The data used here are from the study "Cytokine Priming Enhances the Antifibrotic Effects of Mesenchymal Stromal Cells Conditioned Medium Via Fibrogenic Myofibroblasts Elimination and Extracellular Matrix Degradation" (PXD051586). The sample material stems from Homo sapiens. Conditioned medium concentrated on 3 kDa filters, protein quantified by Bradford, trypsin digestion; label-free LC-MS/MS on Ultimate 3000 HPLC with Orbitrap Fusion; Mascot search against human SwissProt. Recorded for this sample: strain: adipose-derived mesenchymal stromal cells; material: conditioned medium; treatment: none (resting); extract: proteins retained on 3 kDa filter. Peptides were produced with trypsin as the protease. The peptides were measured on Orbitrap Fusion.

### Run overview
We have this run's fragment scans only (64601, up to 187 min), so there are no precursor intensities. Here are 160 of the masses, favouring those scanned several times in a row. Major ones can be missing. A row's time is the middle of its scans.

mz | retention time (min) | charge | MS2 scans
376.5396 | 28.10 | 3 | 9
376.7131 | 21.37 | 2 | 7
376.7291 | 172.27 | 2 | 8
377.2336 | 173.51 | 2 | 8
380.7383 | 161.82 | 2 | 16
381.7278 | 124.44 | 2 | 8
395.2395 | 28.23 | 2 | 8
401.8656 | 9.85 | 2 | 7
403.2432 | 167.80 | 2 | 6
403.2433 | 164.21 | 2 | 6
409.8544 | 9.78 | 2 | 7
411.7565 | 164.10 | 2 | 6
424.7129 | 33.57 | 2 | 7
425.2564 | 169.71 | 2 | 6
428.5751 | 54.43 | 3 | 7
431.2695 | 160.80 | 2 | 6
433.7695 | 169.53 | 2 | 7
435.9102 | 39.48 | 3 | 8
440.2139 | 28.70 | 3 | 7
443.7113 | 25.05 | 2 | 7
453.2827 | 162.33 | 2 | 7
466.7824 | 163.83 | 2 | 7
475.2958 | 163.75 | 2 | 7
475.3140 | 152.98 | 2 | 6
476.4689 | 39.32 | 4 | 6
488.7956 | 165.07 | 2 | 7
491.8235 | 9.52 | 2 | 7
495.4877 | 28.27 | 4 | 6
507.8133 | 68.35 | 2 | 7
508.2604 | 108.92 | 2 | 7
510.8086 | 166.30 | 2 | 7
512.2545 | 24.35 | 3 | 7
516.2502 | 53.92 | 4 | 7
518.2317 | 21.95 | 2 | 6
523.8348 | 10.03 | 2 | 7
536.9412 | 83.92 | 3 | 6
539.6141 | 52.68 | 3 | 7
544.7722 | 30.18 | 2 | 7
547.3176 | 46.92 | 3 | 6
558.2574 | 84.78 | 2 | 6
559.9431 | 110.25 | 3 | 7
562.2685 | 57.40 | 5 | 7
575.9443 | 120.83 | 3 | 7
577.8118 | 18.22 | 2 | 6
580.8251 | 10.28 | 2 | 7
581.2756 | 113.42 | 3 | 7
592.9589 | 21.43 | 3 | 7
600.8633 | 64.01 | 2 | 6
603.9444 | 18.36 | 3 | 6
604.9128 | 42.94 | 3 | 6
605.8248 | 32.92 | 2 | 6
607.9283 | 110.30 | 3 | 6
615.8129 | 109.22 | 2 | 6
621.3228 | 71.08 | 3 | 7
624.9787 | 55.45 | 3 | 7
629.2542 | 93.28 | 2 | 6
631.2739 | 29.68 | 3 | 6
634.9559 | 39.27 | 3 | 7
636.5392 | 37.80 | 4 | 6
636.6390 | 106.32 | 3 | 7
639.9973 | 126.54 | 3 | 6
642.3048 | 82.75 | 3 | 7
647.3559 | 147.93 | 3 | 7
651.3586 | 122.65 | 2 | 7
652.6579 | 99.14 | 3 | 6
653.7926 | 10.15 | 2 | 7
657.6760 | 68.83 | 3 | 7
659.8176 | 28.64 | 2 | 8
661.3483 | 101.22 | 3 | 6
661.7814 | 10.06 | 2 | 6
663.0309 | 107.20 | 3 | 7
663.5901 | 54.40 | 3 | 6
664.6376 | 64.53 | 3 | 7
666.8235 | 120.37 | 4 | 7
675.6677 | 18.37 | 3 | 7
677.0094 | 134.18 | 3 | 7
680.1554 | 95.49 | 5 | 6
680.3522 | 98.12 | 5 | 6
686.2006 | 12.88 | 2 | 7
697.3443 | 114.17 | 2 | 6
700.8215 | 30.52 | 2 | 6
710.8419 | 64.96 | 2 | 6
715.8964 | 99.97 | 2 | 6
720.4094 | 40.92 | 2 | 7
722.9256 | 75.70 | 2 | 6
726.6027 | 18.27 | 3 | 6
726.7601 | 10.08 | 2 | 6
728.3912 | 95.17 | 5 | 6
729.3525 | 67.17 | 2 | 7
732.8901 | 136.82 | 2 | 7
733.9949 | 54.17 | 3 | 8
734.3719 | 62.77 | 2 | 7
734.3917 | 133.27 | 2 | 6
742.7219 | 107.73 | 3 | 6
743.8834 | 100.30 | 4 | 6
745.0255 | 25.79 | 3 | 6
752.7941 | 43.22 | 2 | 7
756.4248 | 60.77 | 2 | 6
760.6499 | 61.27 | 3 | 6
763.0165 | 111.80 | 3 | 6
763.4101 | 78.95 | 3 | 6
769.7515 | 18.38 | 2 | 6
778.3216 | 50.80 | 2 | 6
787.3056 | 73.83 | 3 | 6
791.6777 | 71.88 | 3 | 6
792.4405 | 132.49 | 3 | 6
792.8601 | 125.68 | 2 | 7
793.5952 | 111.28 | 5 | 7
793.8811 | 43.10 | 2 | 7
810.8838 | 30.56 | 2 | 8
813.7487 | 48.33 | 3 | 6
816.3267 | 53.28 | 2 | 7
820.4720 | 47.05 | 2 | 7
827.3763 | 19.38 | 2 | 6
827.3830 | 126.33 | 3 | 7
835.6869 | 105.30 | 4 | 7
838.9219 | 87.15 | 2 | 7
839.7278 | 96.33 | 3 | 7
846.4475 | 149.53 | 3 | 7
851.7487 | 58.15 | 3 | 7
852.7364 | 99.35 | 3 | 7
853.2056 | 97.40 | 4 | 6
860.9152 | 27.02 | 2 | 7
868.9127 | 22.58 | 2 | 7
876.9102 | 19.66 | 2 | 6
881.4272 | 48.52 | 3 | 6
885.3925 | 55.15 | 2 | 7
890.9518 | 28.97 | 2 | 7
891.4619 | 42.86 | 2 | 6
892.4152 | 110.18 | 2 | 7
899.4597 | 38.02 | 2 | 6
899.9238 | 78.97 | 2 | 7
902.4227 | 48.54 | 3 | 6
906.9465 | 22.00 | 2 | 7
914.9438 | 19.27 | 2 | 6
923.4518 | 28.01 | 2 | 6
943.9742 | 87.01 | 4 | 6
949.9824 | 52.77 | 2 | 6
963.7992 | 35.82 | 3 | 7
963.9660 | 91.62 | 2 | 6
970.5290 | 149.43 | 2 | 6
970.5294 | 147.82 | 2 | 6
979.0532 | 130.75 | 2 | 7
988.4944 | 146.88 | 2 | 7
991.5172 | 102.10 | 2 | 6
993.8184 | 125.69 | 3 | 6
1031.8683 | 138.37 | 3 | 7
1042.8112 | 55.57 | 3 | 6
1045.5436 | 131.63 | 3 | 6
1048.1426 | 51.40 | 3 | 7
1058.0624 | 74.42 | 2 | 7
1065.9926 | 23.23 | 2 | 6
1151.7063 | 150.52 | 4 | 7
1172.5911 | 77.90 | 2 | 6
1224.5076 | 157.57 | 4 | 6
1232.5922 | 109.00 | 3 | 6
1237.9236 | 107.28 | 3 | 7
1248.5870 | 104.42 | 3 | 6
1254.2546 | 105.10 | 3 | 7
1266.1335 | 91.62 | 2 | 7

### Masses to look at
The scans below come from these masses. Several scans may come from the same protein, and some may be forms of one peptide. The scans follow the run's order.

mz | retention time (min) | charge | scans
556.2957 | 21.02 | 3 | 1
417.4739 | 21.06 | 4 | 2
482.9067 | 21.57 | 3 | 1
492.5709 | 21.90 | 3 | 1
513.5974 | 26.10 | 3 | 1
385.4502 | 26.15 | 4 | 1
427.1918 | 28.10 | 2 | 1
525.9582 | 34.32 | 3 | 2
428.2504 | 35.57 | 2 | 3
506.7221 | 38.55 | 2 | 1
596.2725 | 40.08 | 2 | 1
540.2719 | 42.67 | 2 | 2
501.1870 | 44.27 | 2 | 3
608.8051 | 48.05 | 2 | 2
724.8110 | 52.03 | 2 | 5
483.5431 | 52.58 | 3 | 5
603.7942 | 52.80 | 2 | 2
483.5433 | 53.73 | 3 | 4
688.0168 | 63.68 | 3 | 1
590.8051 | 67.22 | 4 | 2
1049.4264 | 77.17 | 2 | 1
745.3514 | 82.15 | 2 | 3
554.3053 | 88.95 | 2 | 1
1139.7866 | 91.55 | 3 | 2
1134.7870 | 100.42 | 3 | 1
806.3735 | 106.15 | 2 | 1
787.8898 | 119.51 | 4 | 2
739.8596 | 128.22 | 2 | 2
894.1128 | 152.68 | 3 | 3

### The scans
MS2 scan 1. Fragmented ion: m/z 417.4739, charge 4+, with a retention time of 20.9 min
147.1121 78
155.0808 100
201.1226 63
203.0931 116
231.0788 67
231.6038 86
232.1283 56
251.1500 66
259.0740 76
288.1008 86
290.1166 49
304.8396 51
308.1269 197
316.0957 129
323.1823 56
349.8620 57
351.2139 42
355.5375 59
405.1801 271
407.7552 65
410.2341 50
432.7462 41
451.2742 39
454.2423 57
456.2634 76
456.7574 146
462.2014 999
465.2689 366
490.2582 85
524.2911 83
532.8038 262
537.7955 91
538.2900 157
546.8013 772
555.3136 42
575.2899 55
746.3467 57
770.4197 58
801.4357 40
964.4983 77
Peak labels: 147.1121 y1 +K | 308.1269 y2 +C(+58.01) | 405.1801 y3 +P | 203.0931 y3++ | 462.2014 y4 +G | 231.6038 y4++ | 575.2899 y5 +I | 323.1823 b3 +KGH | 451.2742 b4 +K | 351.2139 b6++ +LH | 407.7552 b7++ +L | 465.2689 b8++ +D | 546.8013 b9++ +Y | 290.1166 y2-H2O | 456.2634 b8-H2O++ | 456.7574 b8-NH3++ | 537.7955 b9-H2O++ | 538.2900 b9-NH3++ | 155.0808 int GP | 231.0788 int PC(+58.01)-CO | 251.1500 int LH | 259.0740 int PC(+58.01) | 316.0957 int GPC(+58.01)
Matches:
#1 KGHKLHLDYIGPC(+58.01)K (high)
From: SPARC (SPARC, P09486)

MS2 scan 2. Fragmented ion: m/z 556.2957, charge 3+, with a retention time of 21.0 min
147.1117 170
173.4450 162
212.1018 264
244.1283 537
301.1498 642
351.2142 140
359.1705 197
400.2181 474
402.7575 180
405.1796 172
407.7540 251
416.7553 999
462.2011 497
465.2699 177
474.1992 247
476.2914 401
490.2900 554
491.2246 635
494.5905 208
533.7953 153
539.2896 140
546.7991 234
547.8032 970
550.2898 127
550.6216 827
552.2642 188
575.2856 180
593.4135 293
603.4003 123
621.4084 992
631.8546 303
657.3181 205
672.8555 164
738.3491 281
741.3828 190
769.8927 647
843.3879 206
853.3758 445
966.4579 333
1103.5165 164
The same neutral mass as scan 1, in a different charge state and at about the same time. Recurring here: scan 1's b6++, b7++, b8++, b9++, y1, y3, y4 and y5.
Peak labels: 147.1117 y1 +K | 405.1796 y3 +PC(+58.01) | 462.2011 y4 +G | 575.2856 y5 +I | 738.3491 y6 +Y | 853.3758 y7 +D | 966.4579 y8 +L | 1103.5165 y9 +H | 552.2642 y9++ | 672.8555 y11++ +KL | 741.3828 y12++ +H | 494.5905 y12+++ | 769.8927 y13++ +G | 351.2142 b6++ | 407.7540 b7++ +L | 465.2699 b8++ +D | 546.7991 b9++ +Y | 631.8546 b11++ +IG | 550.2898 p-H2O+++ | 550.6216 p-NH3+++
Matches:
#1 KGHKLHLDYIGPC(+58.01)K (high)
From: SPARC (SPARC, P09486)

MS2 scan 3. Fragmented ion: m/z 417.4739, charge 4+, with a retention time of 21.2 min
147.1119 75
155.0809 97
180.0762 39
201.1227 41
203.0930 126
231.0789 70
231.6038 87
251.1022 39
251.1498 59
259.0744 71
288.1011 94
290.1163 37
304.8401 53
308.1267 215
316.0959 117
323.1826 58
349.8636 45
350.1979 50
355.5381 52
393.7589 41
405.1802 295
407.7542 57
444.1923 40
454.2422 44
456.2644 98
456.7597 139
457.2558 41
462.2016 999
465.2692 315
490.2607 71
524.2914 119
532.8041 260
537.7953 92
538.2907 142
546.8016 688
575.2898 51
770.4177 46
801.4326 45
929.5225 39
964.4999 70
Same precursor as scan 1 and at about the same time. The peaks in common include that scan's b9++, y1, y2, y3, y3++, y4, y4++ and y5.
Peak labels: 147.1119 y1 +K | 308.1267 y2 +C(+58.01) | 405.1802 y3 +P | 203.0930 y3++ | 462.2016 y4 +G | 231.6038 y4++ | 575.2898 y5 +I | 323.1826 b3 +KGH | 407.7542 b7++ | 929.5225 b8 +D | 465.2692 b8++ | 546.8016 b9++ +Y | 290.1163 y2-H2O | 444.1923 y4-H2O | 456.2644 b8-H2O++ | 456.7597 b8-NH3++ | 537.7953 b9-H2O++ | 538.2907 b9-NH3++ | 155.0809 int GP | 231.0789 int PC(+58.01)-CO | 251.1498 int LH | 259.0744 int PC(+58.01) | 316.0959 int GPC(+58.01)
Matches:
#1 KGHKLHLDYIGPC(+58.01)K (high)
From: SPARC (SPARC, P09486)

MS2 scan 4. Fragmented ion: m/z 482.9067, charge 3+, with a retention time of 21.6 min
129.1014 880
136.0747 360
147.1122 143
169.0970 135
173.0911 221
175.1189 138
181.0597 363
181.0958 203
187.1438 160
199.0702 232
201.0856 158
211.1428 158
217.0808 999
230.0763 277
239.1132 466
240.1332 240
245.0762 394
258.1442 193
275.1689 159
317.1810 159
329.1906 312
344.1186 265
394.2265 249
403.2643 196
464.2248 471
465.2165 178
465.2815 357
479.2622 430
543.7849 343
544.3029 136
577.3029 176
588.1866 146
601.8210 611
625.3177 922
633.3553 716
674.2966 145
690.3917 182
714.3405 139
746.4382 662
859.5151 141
Peak labels: 147.1122 y1 +K | 275.1689 y2 +Q | 403.2643 y3 +K | 633.3553 y5 +TE | 317.1810 y5++ | 746.4382 y6 +L | 859.5151 y7 +L | 544.3029 y9++ +NN | 601.8210 y10++ +D | 245.0762 b2 +DE | 588.1866 b5 +DNN | 129.1014 y1-H2O | 258.1442 y2-NH3 | 217.0808 a2 | 344.1186 int DNN
Matches:
#1 DEDNNLLTEKQK (high)
From: SPARC (SPARC, P09486)

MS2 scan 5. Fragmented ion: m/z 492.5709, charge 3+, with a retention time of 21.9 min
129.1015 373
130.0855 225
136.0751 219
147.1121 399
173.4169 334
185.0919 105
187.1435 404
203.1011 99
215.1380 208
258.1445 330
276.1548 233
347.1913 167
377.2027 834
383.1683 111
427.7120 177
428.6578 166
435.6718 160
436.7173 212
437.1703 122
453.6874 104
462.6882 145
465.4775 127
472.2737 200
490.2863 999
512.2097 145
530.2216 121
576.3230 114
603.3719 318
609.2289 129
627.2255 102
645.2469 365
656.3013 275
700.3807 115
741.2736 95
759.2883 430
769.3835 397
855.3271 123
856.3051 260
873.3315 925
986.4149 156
Peak labels: 147.1121 y1 +K | 276.1548 y2 +E | 377.2027 y3 +T | 490.2863 y4 +L | 603.3719 y5 +L | 530.2216 b4 | 645.2469 b5 +D | 759.2883 b6 +N | 873.3315 b7 +N | 437.1703 b7++ | 986.4149 b8 +L | 129.1015 y1-H2O | 130.0855 y1-NH3 | 258.1445 y2-H2O | 472.2737 y4-H2O | 700.3807 y6-NH3 | 383.1683 b3-H2O | 512.2097 b4-H2O | 741.2736 b6-H2O | 855.3271 b7-H2O | 856.3051 b7-NH3 | 428.6578 b7-NH3++ | 187.1435 int LT-CO | 215.1380 int LT
Matches:
#1 ERDEDNNLLTEK (high)
From: SPARC (SPARC, P09486)

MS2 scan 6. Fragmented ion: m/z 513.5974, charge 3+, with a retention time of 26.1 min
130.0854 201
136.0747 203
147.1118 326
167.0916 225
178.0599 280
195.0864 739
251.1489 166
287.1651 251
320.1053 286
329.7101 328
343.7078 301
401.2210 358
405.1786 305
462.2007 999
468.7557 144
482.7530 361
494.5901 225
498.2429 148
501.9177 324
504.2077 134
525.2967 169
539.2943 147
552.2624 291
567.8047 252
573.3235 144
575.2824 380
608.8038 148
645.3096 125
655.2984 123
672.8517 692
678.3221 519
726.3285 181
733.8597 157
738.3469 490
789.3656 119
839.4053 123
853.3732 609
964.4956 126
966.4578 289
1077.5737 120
Relative to scan 2, the neutral mass is about 128.09 Da lighter. Shared peaks include that scan's y4, y5, y6, y7, y8, y9++, y11++ and y12+++. Moved by the same mass, divided by the ion's charge: that scan's b6++ to 287.1651 (b5++ here), b7++ to 343.7078 (b6++ here), b8++ to 401.2210 (b7++ here), b9++ to 482.7530 (b8++ here), b11++ to 567.8047 (b10++ here).
Peak labels: 147.1118 y1 +K | 405.1786 y3 +PC(+58.01) | 462.2007 y4 +G | 575.2824 y5 +I | 738.3469 y6 +Y | 853.3732 y7 +D | 966.4578 y8 +L | 552.2624 y9++ +H | 608.8038 y10++ +L | 672.8517 y11++ +K | 494.5901 y12+++ +H | 195.0864 b2 +GH | 573.3235 b5 +KLH | 287.1651 b5++ | 343.7078 b6++ +L | 401.2210 b7++ +D | 964.4956 b8 +Y | 482.7530 b8++ | 1077.5737 b9 +I | 539.2943 b9++ | 567.8047 b10++ +G | 130.0854 y1-NH3 | 167.0916 a2 | 251.1489 int LH | 136.0747 imm(Y)
Matches:
#1 GHKLHLDYIGPC(+58.01)K (high)
From: SPARC (SPARC, P09486)

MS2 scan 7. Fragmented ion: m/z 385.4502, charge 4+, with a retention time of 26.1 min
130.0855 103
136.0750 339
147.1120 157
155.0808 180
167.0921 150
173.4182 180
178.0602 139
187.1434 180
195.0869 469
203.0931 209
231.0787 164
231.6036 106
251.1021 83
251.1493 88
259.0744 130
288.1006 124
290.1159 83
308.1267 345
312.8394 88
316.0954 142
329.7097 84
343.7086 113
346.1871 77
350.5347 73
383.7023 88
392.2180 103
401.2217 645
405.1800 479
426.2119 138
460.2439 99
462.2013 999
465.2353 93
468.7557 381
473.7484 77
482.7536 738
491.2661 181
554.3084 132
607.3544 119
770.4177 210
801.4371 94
Same neutral mass as scan 6, in a different charge state and at about the same time. Recurring here: that scan's b2, b6++, b7++, b8++, y1, y3 and y4.
Peak labels: 147.1120 y1 +K | 308.1267 y2 +C(+58.01) | 405.1800 y3 +P | 203.0931 y3++ | 462.2013 y4 +G | 231.6036 y4++ | 195.0869 b2 +GH | 343.7086 b6++ | 801.4371 b7 +D | 401.2217 b7++ | 482.7536 b8++ +Y | 130.0855 y1-NH3 | 290.1159 y2-H2O | 392.2180 b7-H2O++ | 473.7484 b8-H2O++ | 167.0921 a2 | 155.0808 int GP | 231.0787 int PC(+58.01)-CO | 251.1493 int LH | 259.0744 int PC(+58.01) | 316.0954 int GPC(+58.01) | 136.0750 imm(Y)
Matches:
#1 GHKLHLDYIGPC(+58.01)K (high)
From: SPARC (SPARC, P09486)

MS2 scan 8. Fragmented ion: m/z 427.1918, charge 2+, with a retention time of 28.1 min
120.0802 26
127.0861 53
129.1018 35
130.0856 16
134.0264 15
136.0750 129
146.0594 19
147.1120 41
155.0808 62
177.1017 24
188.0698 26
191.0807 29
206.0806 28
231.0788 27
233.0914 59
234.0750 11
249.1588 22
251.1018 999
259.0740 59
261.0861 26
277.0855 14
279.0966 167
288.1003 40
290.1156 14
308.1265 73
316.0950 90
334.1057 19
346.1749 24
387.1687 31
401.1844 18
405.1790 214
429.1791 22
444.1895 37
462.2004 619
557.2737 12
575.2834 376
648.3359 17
Relative to scan 6, the neutral mass is about 685.40 Da lighter. Recurring here: scan 6's y1, y3, y4 and y5. Shifted by that mass: that scan's b8 to 279.0966 (b2 here).
Peak labels: 147.1120 y1 +K | 308.1265 y2 +C(+58.01) | 405.1790 y3 +P | 462.2004 y4 +G | 575.2834 y5 +I | 279.0966 b2 +DY | 129.1018 y1-H2O | 130.0856 y1-NH3 | 290.1156 y2-H2O | 387.1687 y3-H2O | 444.1895 y4-H2O | 261.0861 b2-H2O | 251.1018 a2 | 127.0861 int GP-CO | 155.0808 int GP | 231.0788 int PC(+58.01)-CO | 259.0740 int PC(+58.01) | 316.0950 int GPC(+58.01) | 429.1791 int IGPC(+58.01) | 136.0750 imm(Y)
Matches:
#1 DYIGPC(+58.01)K (high)
From: SPARC (SPARC, P09486)

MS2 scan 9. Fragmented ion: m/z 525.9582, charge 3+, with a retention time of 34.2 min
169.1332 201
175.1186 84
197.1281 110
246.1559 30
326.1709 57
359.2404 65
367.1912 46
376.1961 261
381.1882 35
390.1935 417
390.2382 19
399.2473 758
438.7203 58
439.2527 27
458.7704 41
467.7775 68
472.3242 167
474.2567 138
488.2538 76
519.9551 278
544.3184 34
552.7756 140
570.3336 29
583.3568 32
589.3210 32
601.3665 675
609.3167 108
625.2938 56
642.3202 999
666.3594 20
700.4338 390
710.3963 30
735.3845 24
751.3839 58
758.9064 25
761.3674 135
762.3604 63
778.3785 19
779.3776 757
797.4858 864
Peak labels: 175.1186 y1 +R | 246.1559 y2 +A | 359.2404 y3 +L | 472.3242 y4 +L | 601.3665 y5 +E | 700.4338 y6 +V | 797.4858 y7 +P | 399.2473 y7++ | 467.7775 y8++ +H | 589.3210 y11++ +AGD | 642.3202 b6 | 779.3776 b7 +H | 390.1935 b7++ | 438.7203 b8++ +P | 488.2538 b9++ +V | 552.7756 b10++ +E | 609.3167 b11++ +L | 583.3568 y5-H2O | 390.2382 y7-H2O++ | 458.7704 y8-H2O++ | 625.2938 b6-NH3 | 761.3674 b7-H2O | 381.1882 b7-H2O++ | 751.3839 a7 | 519.9551 p-H2O+++ | 169.1332 int PV-CO | 197.1281 int PV | 326.1709 int PVE | 439.2527 int PVEL
Matches:
#1 RLEAGDHPVELLAR (high)
From: SPARC (SPARC, P09486)

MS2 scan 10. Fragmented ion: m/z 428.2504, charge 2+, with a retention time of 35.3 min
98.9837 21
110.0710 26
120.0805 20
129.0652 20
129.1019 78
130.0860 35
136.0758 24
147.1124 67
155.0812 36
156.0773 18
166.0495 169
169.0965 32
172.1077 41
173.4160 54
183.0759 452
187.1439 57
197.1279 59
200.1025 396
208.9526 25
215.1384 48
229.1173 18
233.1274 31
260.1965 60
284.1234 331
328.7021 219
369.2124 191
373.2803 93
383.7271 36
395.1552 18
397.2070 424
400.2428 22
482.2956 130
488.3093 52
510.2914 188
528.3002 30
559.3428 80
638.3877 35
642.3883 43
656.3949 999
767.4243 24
Peak labels: 147.1124 y1 +K | 260.1965 y2 +L | 373.2803 y3 +I | 488.3093 y4 +D | 656.3949 y6 +AP | 328.7021 y6++ | 200.1025 b2 +AQ | 129.1019 y1-H2O | 130.0860 y1-NH3 | 638.3877 y6-H2O | 767.4243 y7-NH3 | 383.7271 y7-H2O++ | 183.0759 b2-NH3 | 172.1077 a2 | 169.0965 int AP | 229.1173 int DI | 284.1234 int APD | 397.2070 int APDI
Matches:
#1 AQAPDILK (medium)
#2 AQPADILK (very low)
These differ by one swap of neighbours.
From: Sodium-dependent phosphate transport protein 2C (SLC34A3, Q8N130), if the peptide is right

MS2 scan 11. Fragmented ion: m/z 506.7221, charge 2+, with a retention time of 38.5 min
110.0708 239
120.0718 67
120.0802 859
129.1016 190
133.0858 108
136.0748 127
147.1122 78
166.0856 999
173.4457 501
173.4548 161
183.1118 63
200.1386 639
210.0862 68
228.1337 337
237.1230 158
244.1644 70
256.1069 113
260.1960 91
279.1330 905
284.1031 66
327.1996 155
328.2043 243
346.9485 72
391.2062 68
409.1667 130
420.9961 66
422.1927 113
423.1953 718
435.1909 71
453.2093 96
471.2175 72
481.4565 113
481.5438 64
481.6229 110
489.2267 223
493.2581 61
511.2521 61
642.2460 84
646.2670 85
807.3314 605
Peak labels: -
Matches: no reliable match

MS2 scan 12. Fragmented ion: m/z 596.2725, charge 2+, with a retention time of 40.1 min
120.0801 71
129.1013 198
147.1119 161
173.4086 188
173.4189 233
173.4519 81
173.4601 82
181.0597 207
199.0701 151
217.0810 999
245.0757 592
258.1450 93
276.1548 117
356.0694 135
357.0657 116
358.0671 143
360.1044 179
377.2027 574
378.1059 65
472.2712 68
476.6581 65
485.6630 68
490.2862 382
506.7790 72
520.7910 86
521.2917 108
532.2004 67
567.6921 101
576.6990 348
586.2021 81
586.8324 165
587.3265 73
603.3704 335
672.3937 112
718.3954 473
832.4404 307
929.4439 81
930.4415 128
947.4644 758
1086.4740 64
Against scan 5, this peptide measures about 284.16 Da lighter. Shared peaks include scan 5's y1, y2, y3, y4 and y5.
Peak labels: 147.1119 y1 +K | 276.1548 y2 +E | 377.2027 y3 +T | 490.2862 y4 +L | 603.3704 y5 +L | 718.3954 y6 +N(+0.98) | 832.4404 y7 +N | 947.4644 y8 +D | 245.0757 b2 +DE | 360.1044 b3 +D | 129.1013 y1-H2O | 258.1450 y2-H2O | 472.2712 y4-H2O | 930.4415 y8-NH3 | 217.0810 a2
Matches:
#1 DEDNN(+0.98)LLTEK (fairly high)
From: SPARC (SPARC, P09486)

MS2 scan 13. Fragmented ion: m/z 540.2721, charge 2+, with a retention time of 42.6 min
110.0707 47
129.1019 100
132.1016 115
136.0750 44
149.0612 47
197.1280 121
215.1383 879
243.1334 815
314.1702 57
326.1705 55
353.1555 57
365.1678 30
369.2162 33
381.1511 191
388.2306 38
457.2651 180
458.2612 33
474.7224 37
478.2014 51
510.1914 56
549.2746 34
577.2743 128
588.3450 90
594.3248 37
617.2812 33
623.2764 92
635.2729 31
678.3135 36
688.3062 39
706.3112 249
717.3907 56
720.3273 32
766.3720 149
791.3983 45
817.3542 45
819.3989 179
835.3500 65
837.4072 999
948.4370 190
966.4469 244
Peak labels: 132.1016 y1 +L | 457.2651 y4 +PVE | 594.3248 y5 +H | 766.3720 y7 +GD | 837.4072 y8 +A | 966.4469 y9 +E | 243.1334 b2 +LE | 314.1702 b3 +A | 623.2764 b6 +GDH | 720.3273 b7 +P | 819.3989 b8 +V | 948.4370 b9 +E | 474.7224 b9++ | 215.1383 a2 | 791.3983 a8 | 197.1280 int PV | 326.1705 int PVE | 381.1511 int AGDH | 110.0707 imm(H)
Matches:
#1 LEAGDHPVEL (high)
From: SPARC (SPARC, P09486)

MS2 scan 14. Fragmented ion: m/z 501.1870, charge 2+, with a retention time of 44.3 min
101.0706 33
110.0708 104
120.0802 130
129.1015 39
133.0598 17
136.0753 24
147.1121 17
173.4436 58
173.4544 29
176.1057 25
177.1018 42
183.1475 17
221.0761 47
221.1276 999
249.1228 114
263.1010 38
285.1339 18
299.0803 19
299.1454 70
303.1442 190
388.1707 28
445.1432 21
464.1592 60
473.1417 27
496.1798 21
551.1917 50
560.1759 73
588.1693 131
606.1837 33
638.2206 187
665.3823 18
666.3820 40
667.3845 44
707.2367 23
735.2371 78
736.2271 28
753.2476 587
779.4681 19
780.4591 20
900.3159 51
Peak labels: 303.1442 y2 +HF | 464.1592 y3 +C(+58.01) | 551.1917 y4 +S | 638.2206 y5 +S | 753.2476 y6 +D | 900.3159 y7 +F | 249.1228 b2 +TF | 285.1339 y2-H2O | 735.2371 y6-H2O | 221.1276 a2 | 263.1010 int FD | 299.0803 int C(+58.01)H | 473.1417 int SSC(+58.01)H | 110.0708 imm(H) | 120.0802 imm(F)
Matches:
#1 TFDSSC(+58.01)HF (high)
From: SPARC (SPARC, P09486)

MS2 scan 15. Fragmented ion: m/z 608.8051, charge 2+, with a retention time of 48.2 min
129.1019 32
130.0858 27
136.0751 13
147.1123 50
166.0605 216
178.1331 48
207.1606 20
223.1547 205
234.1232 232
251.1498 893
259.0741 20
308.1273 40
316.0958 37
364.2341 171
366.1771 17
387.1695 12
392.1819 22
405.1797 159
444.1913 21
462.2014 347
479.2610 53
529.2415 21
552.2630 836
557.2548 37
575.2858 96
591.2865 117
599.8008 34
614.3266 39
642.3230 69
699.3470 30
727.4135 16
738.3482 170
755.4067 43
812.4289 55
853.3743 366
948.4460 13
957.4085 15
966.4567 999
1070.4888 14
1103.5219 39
Compared with scan 6, this peptide measures about 322.17 Da lighter. The peaks in common include scan 6's y1, y3, y4, y5, y6, y7, y8 and y9++. Moved by the same mass: that scan's b5 to 251.1498 (b2 here), b8 to 642.3230 (b5 here), b9 to 755.4067 (b6 here).
Peak labels: 147.1123 y1 +K | 308.1273 y2 +C(+58.01) | 405.1797 y3 +P | 462.2014 y4 +G | 575.2858 y5 +I | 738.3482 y6 +Y | 853.3743 y7 +D | 966.4567 y8 +L | 1103.5219 y9 +H | 552.2630 y9++ | 251.1498 b2 +LH | 364.2341 b3 +L | 479.2610 b4 +D | 642.3230 b5 +Y | 755.4067 b6 +I | 812.4289 b7 +G | 1070.4888 b9 +PC(+58.01) | 129.1019 y1-H2O | 130.0858 y1-NH3 | 387.1695 y3-H2O | 444.1913 y4-H2O | 948.4460 y8-H2O | 223.1547 a2 | 614.3266 a5 | 727.4135 a6 | 599.8008 p-H2O++ | 259.0741 int PC(+58.01) | 316.0958 int GPC(+58.01) | 366.1771 int HLD | 392.1819 int LDY | 529.2415 int HLDY | 136.0751 imm(Y)
Matches:
#1 LHLDYIGPC(+58.01)K (high)
From: SPARC (SPARC, P09486)

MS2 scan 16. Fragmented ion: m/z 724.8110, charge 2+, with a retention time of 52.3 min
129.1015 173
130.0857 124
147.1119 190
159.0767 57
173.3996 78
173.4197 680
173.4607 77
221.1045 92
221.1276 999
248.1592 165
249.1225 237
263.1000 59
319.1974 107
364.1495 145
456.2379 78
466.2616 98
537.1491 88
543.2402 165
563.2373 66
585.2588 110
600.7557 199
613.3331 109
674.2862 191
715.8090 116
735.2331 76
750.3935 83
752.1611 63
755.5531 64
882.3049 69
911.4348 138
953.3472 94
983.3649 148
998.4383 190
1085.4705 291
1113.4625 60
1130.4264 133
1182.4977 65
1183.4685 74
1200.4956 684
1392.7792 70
Compared with scan 14, the neutral mass is about 447.25 Da heavier. Recurring here: that scan's b2. Shifted by that mass: that scan's y2 to 750.3935 (y6 here), y4 to 998.4383 (y8 here), y5 to 1085.4705 (y9 here), y6 to 1200.4956 (y10 here).
Peak labels: 147.1119 y1 +K | 248.1592 y2 +T | 319.1974 y3 +A | 466.2616 y4 +F | 613.3331 y5 +F | 750.3935 y6 +H | 998.4383 y8 +SC(+58.01) | 1085.4705 y9 +S | 543.2402 y9++ | 1200.4956 y10 +D | 600.7557 y10++ | 674.2862 y11++ +F | 249.1225 b2 +TF | 364.1495 b3 +D | 983.3649 b8 | 1130.4264 b9 +F | 129.1015 y1-H2O | 130.0857 y1-NH3 | 1182.4977 y10-H2O | 221.1276 a2 | 715.8090 p-H2O++ | 263.1000 int FD
Matches:
#1 TFDSSC(+58.01)HFFATK (high)
From: SPARC (SPARC, P09486)

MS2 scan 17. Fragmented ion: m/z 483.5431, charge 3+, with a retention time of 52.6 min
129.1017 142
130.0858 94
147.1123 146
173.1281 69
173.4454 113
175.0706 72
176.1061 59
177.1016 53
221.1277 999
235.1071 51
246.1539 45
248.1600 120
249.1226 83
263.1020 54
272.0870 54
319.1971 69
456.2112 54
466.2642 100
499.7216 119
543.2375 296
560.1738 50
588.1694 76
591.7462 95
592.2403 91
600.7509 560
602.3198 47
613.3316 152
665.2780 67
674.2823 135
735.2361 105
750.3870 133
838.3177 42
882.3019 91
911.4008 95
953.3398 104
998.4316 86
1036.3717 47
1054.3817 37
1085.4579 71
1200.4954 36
Same neutral mass as scan 16, at another charge and at about the same time. Recurring here: scan 16's y5, y6, y8, y9, y9++, y10, y10++ and y11++.
Peak labels: 147.1123 y1 +K | 248.1600 y2 +T | 319.1971 y3 +A | 466.2642 y4 +F | 613.3316 y5 +F | 750.3870 y6 +H | 911.4008 y7 +C(+58.01) | 456.2112 y7++ | 998.4316 y8 +S | 499.7216 y8++ | 1085.4579 y9 +S | 543.2375 y9++ | 1200.4954 y10 +D | 600.7509 y10++ | 674.2823 y11++ +F | 249.1226 b2 +TF | 129.1017 y1-H2O | 130.0858 y1-NH3 | 591.7462 y10-H2O++ | 665.2780 y11-H2O++ | 221.1277 a2 | 175.0706 int SS | 235.1071 int FD-CO | 263.1020 int FD
Matches:
#1 TFDSSC(+58.01)HFFATK (high)
From: SPARC (SPARC, P09486)

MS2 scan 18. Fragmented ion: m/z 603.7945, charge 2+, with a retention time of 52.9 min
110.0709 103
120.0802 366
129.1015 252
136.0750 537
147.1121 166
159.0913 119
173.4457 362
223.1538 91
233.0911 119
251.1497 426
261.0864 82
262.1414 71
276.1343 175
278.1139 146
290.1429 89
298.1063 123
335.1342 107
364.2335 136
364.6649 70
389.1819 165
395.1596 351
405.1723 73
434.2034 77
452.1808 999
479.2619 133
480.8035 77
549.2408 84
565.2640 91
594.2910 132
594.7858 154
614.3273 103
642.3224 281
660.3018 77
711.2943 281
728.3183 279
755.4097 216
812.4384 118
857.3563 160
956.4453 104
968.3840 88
Compared with scan 15, this peptide measures about 10.02 Da lighter. Shared peaks include that scan's b2, b3, b4, b5, b6, b7 and y1. Shifted by that mass: scan 15's y2 to 298.1063, y3 to 395.1596, y4 to 452.1808, y5 to 565.2640, y6 to 728.3183.
Peak labels: 147.1121 y1 +K | 298.1063 y2 +C(+47.98) | 395.1596 y3 +P | 452.1808 y4 +G | 565.2640 y5 +I | 728.3183 y6 +Y | 364.6649 y6++ | 956.4453 y8 +LD | 251.1497 b2 +LH | 364.2335 b3 +L | 479.2619 b4 +D | 642.3224 b5 +Y | 755.4097 b6 +I | 812.4384 b7 +G | 129.1015 y1-H2O | 711.2943 y6-NH3 | 223.1538 a2 | 614.3273 a5 | 594.7858 p-H2O++ | 110.0709 imm(H) | 136.0750 imm(Y)
Matches:
#1 LHLDYIGPC(+47.98)K (fairly high)
From: SPARC (SPARC, P09486)

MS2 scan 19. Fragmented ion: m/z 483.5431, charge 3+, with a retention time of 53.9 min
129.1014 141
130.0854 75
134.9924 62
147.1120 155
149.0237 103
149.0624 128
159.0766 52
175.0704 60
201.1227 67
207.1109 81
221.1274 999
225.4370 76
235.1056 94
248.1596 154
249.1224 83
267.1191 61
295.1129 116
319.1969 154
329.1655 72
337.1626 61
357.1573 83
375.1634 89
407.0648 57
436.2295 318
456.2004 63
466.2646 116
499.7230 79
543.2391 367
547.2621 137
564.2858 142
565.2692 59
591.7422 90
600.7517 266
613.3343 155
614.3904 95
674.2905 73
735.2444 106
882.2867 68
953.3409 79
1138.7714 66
The same precursor as scan 17. Recurring here: scan 17's y2, y3, y4, y5, y8++, y9++, y10++ and y11++.
Peak labels: 147.1120 y1 +K | 248.1596 y2 +T | 319.1969 y3 +A | 466.2646 y4 +F | 613.3343 y5 +F | 499.7230 y8++ +SC(+58.01)H | 543.2391 y9++ +S | 600.7517 y10++ +D | 674.2905 y11++ +F | 249.1224 b2 +TF | 129.1014 y1-H2O | 130.0854 y1-NH3 | 591.7422 y10-H2O++ | 221.1274 a2 | 175.0704 int SS
Matches:
#1 TFDSSC(+58.01)HFFATK (high)
From: SPARC (SPARC, P09486)

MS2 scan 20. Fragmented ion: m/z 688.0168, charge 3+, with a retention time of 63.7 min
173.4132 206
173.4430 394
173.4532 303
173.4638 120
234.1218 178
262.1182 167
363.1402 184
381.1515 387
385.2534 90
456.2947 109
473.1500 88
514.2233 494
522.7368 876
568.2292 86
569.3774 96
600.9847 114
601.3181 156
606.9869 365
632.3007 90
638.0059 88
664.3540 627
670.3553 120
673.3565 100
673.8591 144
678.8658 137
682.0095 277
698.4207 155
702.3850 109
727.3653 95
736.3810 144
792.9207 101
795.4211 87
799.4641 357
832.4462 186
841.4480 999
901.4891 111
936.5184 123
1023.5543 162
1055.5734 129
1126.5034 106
Peak labels: 385.2534 y3 +PLR | 456.2947 y4 +A | 569.3774 y5 +L | 698.4207 y6 +E | 799.4641 y7 +T | 936.5184 y8 +H | 1023.5543 y9 +S | 678.8658 y12++ +GYL | 736.3810 y13++ +D | 792.9207 y14++ +I | 841.4480 y15++ +P | 606.9869 y16+++ +H | 381.1515 b3 +DQH | 1126.5034 b10 | 670.3553 y12-NH3++ | 727.3653 y13-H2O++ | 832.4462 y15-H2O++ | 363.1402 b3-H2O | 682.0095 p-H2O+++
Matches:
#1 DQHPIDGYLSHTELAPLR (high)
From: SPARC (SPARC, P09486)

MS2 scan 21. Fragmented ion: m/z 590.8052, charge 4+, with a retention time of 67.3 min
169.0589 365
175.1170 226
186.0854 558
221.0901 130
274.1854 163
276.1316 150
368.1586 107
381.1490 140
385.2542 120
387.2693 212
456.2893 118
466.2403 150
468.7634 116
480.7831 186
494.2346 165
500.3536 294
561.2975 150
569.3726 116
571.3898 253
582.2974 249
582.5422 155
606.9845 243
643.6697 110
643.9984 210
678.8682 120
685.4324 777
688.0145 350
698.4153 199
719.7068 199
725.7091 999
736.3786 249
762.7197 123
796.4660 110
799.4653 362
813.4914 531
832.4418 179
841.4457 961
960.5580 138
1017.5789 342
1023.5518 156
Compared with scan 20, the neutral mass is about 298.16 Da heavier. Recurring here: that scan's y5, y6, y7, y9, y12++, y13++, y15++ and y16+++.
Peak labels: 175.1170 y1 +R | 385.2542 y3 +PL | 456.2893 y4 +A | 569.3726 y5 +L | 698.4153 y6 +E | 799.4653 y7 +T | 468.7634 y8++ +H | 1023.5518 y9 +S | 678.8682 y12++ +GYL | 736.3786 y13++ +D | 841.4457 y15++ +PI | 561.2975 y15+++ | 606.9845 y16+++ +H | 688.0145 y18+++ +DQ | 725.7091 y19+++ +L | 186.0854 b2 +GQ | 832.4418 y15-H2O++ | 169.0589 b2-NH3 | 221.0901 int GY | 381.1490 int DQH | 494.2346 int LDQH
Matches:
#1 GQLDQHPIDGYLSHTELAPLR (high)
From: SPARC (SPARC, P09486)

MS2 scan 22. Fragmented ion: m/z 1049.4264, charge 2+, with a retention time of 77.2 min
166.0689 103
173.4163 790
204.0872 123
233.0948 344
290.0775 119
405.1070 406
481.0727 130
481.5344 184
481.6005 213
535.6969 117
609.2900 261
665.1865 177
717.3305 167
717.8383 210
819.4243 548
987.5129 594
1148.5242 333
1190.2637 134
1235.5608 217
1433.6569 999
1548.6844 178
Peak labels: 609.2900 y5 | 819.4243 y7 +PI | 987.5129 y9 +PA | 1148.5242 y10 +C(+58.01) | 1235.5608 y11 +S | 1433.6569 y13 +PT | 717.3305 y13++ | 1548.6844 y14 +D | 665.1865 b5 | 233.0948 a2 | 290.0775 int C(+58.01)Q | 405.1070 int C(+58.01)QD | 717.8383 y13++ isotope
Matches:
#1 C(+58.01)VC(+58.01)QDPTSC(+58.01)PAPIGEFEK (fairly high)
From: SPARC (SPARC, P09486)

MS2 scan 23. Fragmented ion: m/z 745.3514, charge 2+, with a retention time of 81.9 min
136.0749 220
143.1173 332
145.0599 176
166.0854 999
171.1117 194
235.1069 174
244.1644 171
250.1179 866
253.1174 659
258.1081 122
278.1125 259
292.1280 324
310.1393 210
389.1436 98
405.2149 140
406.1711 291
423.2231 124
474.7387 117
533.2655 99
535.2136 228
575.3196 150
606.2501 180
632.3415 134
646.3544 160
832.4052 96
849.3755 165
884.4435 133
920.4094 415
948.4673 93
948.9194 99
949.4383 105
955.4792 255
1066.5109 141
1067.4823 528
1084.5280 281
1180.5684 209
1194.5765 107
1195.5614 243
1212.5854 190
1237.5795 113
Peak labels: -
Matches: none found

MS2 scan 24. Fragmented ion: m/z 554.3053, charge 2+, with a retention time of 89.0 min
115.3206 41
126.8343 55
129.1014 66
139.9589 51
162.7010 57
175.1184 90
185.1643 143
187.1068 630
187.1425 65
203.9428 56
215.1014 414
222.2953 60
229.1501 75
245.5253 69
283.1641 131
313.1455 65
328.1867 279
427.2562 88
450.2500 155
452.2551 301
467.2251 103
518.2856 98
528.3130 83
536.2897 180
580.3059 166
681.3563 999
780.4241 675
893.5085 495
Peak labels: 175.1184 y1 +R | 467.2251 y3 +YE | 580.3059 y4 +L | 681.3563 y5 +T | 780.4241 y6 +V | 893.5085 y7 +L | 215.1014 b2 +N(+0.98)V | 328.1867 b3 +L | 427.2562 b4 +V | 187.1068 a2
Matches:
#1 N(+0.98)VLVTLYER (high)
From: SPARC (SPARC, P09486)

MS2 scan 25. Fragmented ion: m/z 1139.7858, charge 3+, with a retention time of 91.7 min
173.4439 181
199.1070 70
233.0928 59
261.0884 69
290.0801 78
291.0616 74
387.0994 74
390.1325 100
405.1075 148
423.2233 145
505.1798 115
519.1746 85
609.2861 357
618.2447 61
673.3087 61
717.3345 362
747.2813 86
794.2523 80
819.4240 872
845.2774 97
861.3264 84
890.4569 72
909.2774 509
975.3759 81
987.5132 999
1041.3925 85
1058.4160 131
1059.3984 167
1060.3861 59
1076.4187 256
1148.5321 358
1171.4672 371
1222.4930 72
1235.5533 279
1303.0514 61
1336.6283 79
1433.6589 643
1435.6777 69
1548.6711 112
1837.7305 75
Compared with scan 22, the neutral mass is about 1319.50 Da heavier. Recurring here: scan 22's y5, y7, y9, y10, y11, y13, y13++ and y14.
Peak labels: 423.2233 y3 +FEK | 609.2861 y5 +GE | 819.4240 y7 +PI | 890.4569 y8 +A | 987.5132 y9 +P | 1148.5321 y10 +C(+58.01) | 1235.5533 y11 +S | 1433.6589 y13 +PT | 717.3345 y13++ | 1548.6711 y14 +D | 1171.4672 y20++ | 261.0884 b2 +VC(+58.01) | 390.1325 b3 +E | 618.2447 b5 +LD | 747.2813 b6 +E | 861.3264 b7 +N | 975.3759 b8 +N | 1076.4187 b9 +T | 1058.4160 b9-H2O | 1059.3984 b9-NH3 | 233.0928 a2 | 199.1070 int TP | 290.0801 int C(+58.01)Q | 291.0616 int C(+58.01)E | 405.1075 int C(+58.01)QD | 505.1798 int PM(+15.99)C(+58.01)V | 519.1746 int C(+58.01)ELD | 794.2523 int PM(+15.99)C(+58.01)VC(+58.01)Q
Matches:
#1 VC(+58.01)ELDENNTPM(+15.99)C(+58.01)VC(+58.01)QDPTSC(+58.01)PAPIGEFEK (high)
From: SPARC (SPARC, P09486)

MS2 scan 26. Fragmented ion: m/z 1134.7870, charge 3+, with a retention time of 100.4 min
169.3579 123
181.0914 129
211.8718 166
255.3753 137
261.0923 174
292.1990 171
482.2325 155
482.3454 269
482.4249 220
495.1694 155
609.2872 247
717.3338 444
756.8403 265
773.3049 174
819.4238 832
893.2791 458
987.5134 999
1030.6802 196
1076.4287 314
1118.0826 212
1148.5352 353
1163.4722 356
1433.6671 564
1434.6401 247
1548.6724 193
Peak labels: 609.2872 y5 | 819.4238 y7 +PI | 987.5134 y9 +PA | 1148.5352 y10 +C(+58.01) | 1433.6671 y13 +PTS | 717.3338 y13++ | 1548.6724 y14 +D | 1163.4722 y20++ | 261.0923 b2 +VC(+58.01) | 1076.4287 b9
Matches:
#1 VC(+58.01)ELDENNTPMC(+58.01)VC(+58.01)QDPTSC(+58.01)PAPIGEFEK with an M+1 precursor (fairly high)
From: SPARC (SPARC, P09486)

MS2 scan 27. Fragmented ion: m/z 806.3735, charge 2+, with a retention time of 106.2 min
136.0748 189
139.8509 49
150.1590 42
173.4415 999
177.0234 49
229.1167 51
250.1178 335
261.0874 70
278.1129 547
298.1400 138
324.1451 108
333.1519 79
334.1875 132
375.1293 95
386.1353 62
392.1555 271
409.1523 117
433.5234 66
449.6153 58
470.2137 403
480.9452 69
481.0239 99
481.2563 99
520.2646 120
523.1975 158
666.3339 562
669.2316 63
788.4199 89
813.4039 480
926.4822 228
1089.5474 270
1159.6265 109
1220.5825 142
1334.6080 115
Peak labels: 333.1519 y2 +WQ | 470.2137 y3 +H | 666.3339 y5 +PV | 813.4039 y6 +F | 926.4822 y7 +I | 1089.5474 y8 +Y | 1220.5825 y9 +M | 278.1129 b2 +NY | 392.1555 b3 +N | 523.1975 b4 +M | 261.0874 b2-NH3 | 375.1293 b3-NH3 | 669.2316 b5-NH3 | 250.1178 a2 | 324.1451 int HW | 334.1875 int PVH | 409.1523 int YNM | 481.2563 int FPVH | 520.2646 int PVHW | 136.0748 imm(Y)
Matches:
#1 NYNMYIFPVHWQ (high)
From: SPARC (SPARC, P09486)

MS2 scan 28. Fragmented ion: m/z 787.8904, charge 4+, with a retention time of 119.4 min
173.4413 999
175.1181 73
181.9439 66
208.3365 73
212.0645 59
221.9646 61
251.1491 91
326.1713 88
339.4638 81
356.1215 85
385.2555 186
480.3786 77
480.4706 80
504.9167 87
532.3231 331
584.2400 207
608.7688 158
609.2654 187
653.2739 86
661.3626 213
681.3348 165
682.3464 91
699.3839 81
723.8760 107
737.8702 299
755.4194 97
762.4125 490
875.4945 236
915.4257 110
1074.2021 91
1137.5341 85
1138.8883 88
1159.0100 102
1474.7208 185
Peak labels: 175.1181 y1 +R | 385.2555 y3 +PL | 532.3231 y4 +F | 661.3626 y5 +E | 762.4125 y6 +T | 875.4945 y7 +L | 251.1491 b2 +LH | 681.3348 b11++ | 1474.7208 b12 +I | 737.8702 b12++ | 915.4257 b15++ +PPC(+58.01) | 1137.5341 b19++ | 584.2400 int PPC(+58.01)LD
Matches:
#1 LHLDYIGPC(+58.01)KYIPPC(+58.01)LDSELTEFPLR (fairly high)
From: SPARC (SPARC, P09486)

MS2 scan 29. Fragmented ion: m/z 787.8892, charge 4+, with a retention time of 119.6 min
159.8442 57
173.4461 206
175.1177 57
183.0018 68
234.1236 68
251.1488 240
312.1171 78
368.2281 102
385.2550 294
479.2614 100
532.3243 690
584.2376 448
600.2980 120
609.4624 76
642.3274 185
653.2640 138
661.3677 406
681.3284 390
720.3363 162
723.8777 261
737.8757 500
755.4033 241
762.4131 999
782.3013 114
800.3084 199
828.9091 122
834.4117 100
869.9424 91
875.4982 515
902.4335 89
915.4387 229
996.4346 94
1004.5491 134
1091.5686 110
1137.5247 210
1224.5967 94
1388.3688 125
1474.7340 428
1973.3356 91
The same precursor as scan 28 and at about the same time. The peaks in common include scan 28's b15++, b19++, y1, y3, y4, y5, y6 and y7.
Peak labels: 175.1177 y1 +R | 385.2550 y3 +PL | 532.3243 y4 +F | 661.3677 y5 +E | 762.4131 y6 +T | 875.4982 y7 +L | 1004.5491 y8 +E | 1091.5686 y9 +S | 251.1488 b2 +LH | 479.2614 b4 +LD | 642.3274 b5 +Y | 755.4033 b6 +I | 681.3284 b11++ | 1474.7340 b12 +I | 737.8757 b12++ | 915.4387 b15++ +PPC(+58.01) | 1137.5247 b19++ | 368.2281 y3-NH3 | 828.9091 y14-H2O++ | 584.2376 int PPC(+58.01)LD
Matches:
#1 LHLDYIGPC(+58.01)KYIPPC(+58.01)LDSELTEFPLR (high)
From: SPARC (SPARC, P09486)

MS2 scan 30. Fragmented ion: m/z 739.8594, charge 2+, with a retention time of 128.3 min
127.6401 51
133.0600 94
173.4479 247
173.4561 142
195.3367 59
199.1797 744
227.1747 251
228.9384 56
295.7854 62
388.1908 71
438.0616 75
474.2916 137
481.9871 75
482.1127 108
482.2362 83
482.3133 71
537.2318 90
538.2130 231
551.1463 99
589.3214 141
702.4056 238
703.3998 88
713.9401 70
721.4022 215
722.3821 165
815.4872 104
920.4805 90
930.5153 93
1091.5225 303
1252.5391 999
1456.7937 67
Peak labels: 474.2916 y4 | 589.3214 y5 +D | 702.4056 y6 +L | 815.4872 y7 +I | 930.5153 y8 +D | 1091.5225 y9 +C(+58.01) | 1252.5391 y10 +C(+58.01) | 227.1747 b2 +LI | 388.1908 b3 +C(+58.01) | 199.1797 a2 | 438.0616 int C(+58.01)C(+58.01)D | 551.1463 int IC(+58.01)C(+58.01)D
Matches:
#1 LIC(+58.01)C(+58.01)DILDVLDK (high)
From: 14-3-3 protein epsilon (YWHAE, P62258)

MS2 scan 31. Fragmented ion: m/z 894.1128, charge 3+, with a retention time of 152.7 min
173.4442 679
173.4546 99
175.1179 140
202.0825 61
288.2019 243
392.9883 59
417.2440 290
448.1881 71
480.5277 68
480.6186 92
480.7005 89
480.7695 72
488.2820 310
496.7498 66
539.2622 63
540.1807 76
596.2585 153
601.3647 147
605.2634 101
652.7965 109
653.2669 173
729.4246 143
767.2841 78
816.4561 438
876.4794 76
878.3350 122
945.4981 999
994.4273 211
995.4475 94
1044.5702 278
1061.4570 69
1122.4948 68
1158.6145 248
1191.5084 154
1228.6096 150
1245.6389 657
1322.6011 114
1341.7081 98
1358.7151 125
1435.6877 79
Peak labels: 175.1179 y1 +R | 288.2019 y2 +I | 417.2440 y3 +E | 488.2820 y4 +A | 601.3647 y5 +L | 729.4246 y6 +Q | 816.4561 y7 +S | 945.4981 y8 +E | 1044.5702 y9 +V | 1158.6145 y10 +N | 1245.6389 y11 +S | 1358.7151 y12 +I | 540.1807 b4 | 653.2669 b5 +L | 994.4273 b8 +NQV | 1122.4948 b9 +Q | 1322.6011 b11 +SL | 1435.6877 b12 +I | 1228.6096 y11-NH3 | 1341.7081 y12-NH3 | 878.3350 b7-NH3 | 1191.5084 b10-H2O | 202.0825 int SN
Matches:
#1 YSC(+58.01)QLNQVQSLISNVESQLAEIR (high)

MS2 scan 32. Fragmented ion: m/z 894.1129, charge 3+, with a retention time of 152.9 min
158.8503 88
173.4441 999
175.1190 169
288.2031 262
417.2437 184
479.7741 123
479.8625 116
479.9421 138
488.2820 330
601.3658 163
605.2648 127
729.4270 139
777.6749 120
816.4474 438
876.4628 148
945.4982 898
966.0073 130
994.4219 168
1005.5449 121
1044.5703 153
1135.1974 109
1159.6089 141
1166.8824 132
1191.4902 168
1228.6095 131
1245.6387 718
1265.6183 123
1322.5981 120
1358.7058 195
The same precursor as scan 31 and at about the same time. The peaks in common include that scan's y4, y5, y6, y7, y8, y9, y11 and y12.
Peak labels: 175.1190 y1 +R | 288.2031 y2 +I | 417.2437 y3 +E | 488.2820 y4 +A | 601.3658 y5 +L | 729.4270 y6 +Q | 816.4474 y7 +S | 945.4982 y8 +E | 1044.5703 y9 +V | 1245.6387 y11 +SN | 1358.7058 y12 +I | 994.4219 b8 | 1322.5981 b11 +QSL | 1228.6095 y11-NH3 | 1005.5449 y18-H2O++ | 1191.4902 b10-H2O
Matches:
#1 YSC(+58.01)QLNQVQSLISNVESQLAEIR (high)

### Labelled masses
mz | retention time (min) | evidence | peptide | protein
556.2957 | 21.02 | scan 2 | KGHKLHLDYIGPC(+58.01)K | SPARC
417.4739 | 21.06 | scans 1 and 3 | KGHKLHLDYIGPC(+58.01)K | SPARC
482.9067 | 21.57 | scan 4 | DEDNNLLTEKQK | SPARC
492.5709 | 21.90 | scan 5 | ERDEDNNLLTEK | SPARC
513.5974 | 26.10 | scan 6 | GHKLHLDYIGPC(+58.01)K | SPARC
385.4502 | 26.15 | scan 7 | GHKLHLDYIGPC(+58.01)K | SPARC
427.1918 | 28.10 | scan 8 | DYIGPC(+58.01)K | SPARC
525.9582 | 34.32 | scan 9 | RLEAGDHPVELLAR | SPARC
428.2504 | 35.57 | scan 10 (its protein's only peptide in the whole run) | AQAPDILK (uncertain) | SLC34A3, if the peptide is right (rests on one peptide)
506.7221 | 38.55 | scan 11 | not assigned | -
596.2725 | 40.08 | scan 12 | DEDNN(+0.98)LLTEK | SPARC
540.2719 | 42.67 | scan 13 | LEAGDHPVEL | SPARC
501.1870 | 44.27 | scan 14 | TFDSSC(+58.01)HF | SPARC
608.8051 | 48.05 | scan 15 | LHLDYIGPC(+58.01)K | SPARC
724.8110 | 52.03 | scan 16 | TFDSSC(+58.01)HFFATK | SPARC
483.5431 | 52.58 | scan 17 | TFDSSC(+58.01)HFFATK | SPARC
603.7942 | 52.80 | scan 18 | LHLDYIGPC(+47.98)K | SPARC
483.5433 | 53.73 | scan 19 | TFDSSC(+58.01)HFFATK | SPARC
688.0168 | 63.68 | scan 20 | DQHPIDGYLSHTELAPLR | SPARC
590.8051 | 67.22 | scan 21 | GQLDQHPIDGYLSHTELAPLR | SPARC
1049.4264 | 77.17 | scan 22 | C(+58.01)VC(+58.01)QDPTSC(+58.01)PAPIGEFEK | SPARC
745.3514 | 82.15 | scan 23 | not assigned | -
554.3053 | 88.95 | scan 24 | N(+0.98)VLVTLYER | SPARC
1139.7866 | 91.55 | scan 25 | VC(+58.01)ELDENNTPM(+15.99)C(+58.01)VC(+58.01)QDPTSC(+58.01)PAPIGEFEK | SPARC
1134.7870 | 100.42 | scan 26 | VC(+58.01)ELDENNTPMC(+58.01)VC(+58.01)QDPTSC(+58.01)PAPIGEFEK with an M+1 precursor | SPARC
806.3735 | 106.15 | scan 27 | NYNMYIFPVHWQ | SPARC
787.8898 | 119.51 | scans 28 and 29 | LHLDYIGPC(+58.01)KYIPPC(+58.01)LDSELTEFPLR | SPARC
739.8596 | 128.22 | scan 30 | LIC(+58.01)C(+58.01)DILDVLDK | YWHAE
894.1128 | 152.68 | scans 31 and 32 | YSC(+58.01)QLNQVQSLISNVESQLAEIR | -

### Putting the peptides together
- Scans 1, 2, 3, 4, 5, 6, 7, 8, 9, 12, 13, 14, 15, 16, 17, 18, 19, 20, 21, 22, 24, 25, 26, 27, 28 and 29: 18 peptides of SPARC (SPARC, P09486). These scans cover residues 82-110, 118-129, 137-166, 173-193, 205-218, 223-234 and 236-256 of its 303 residues.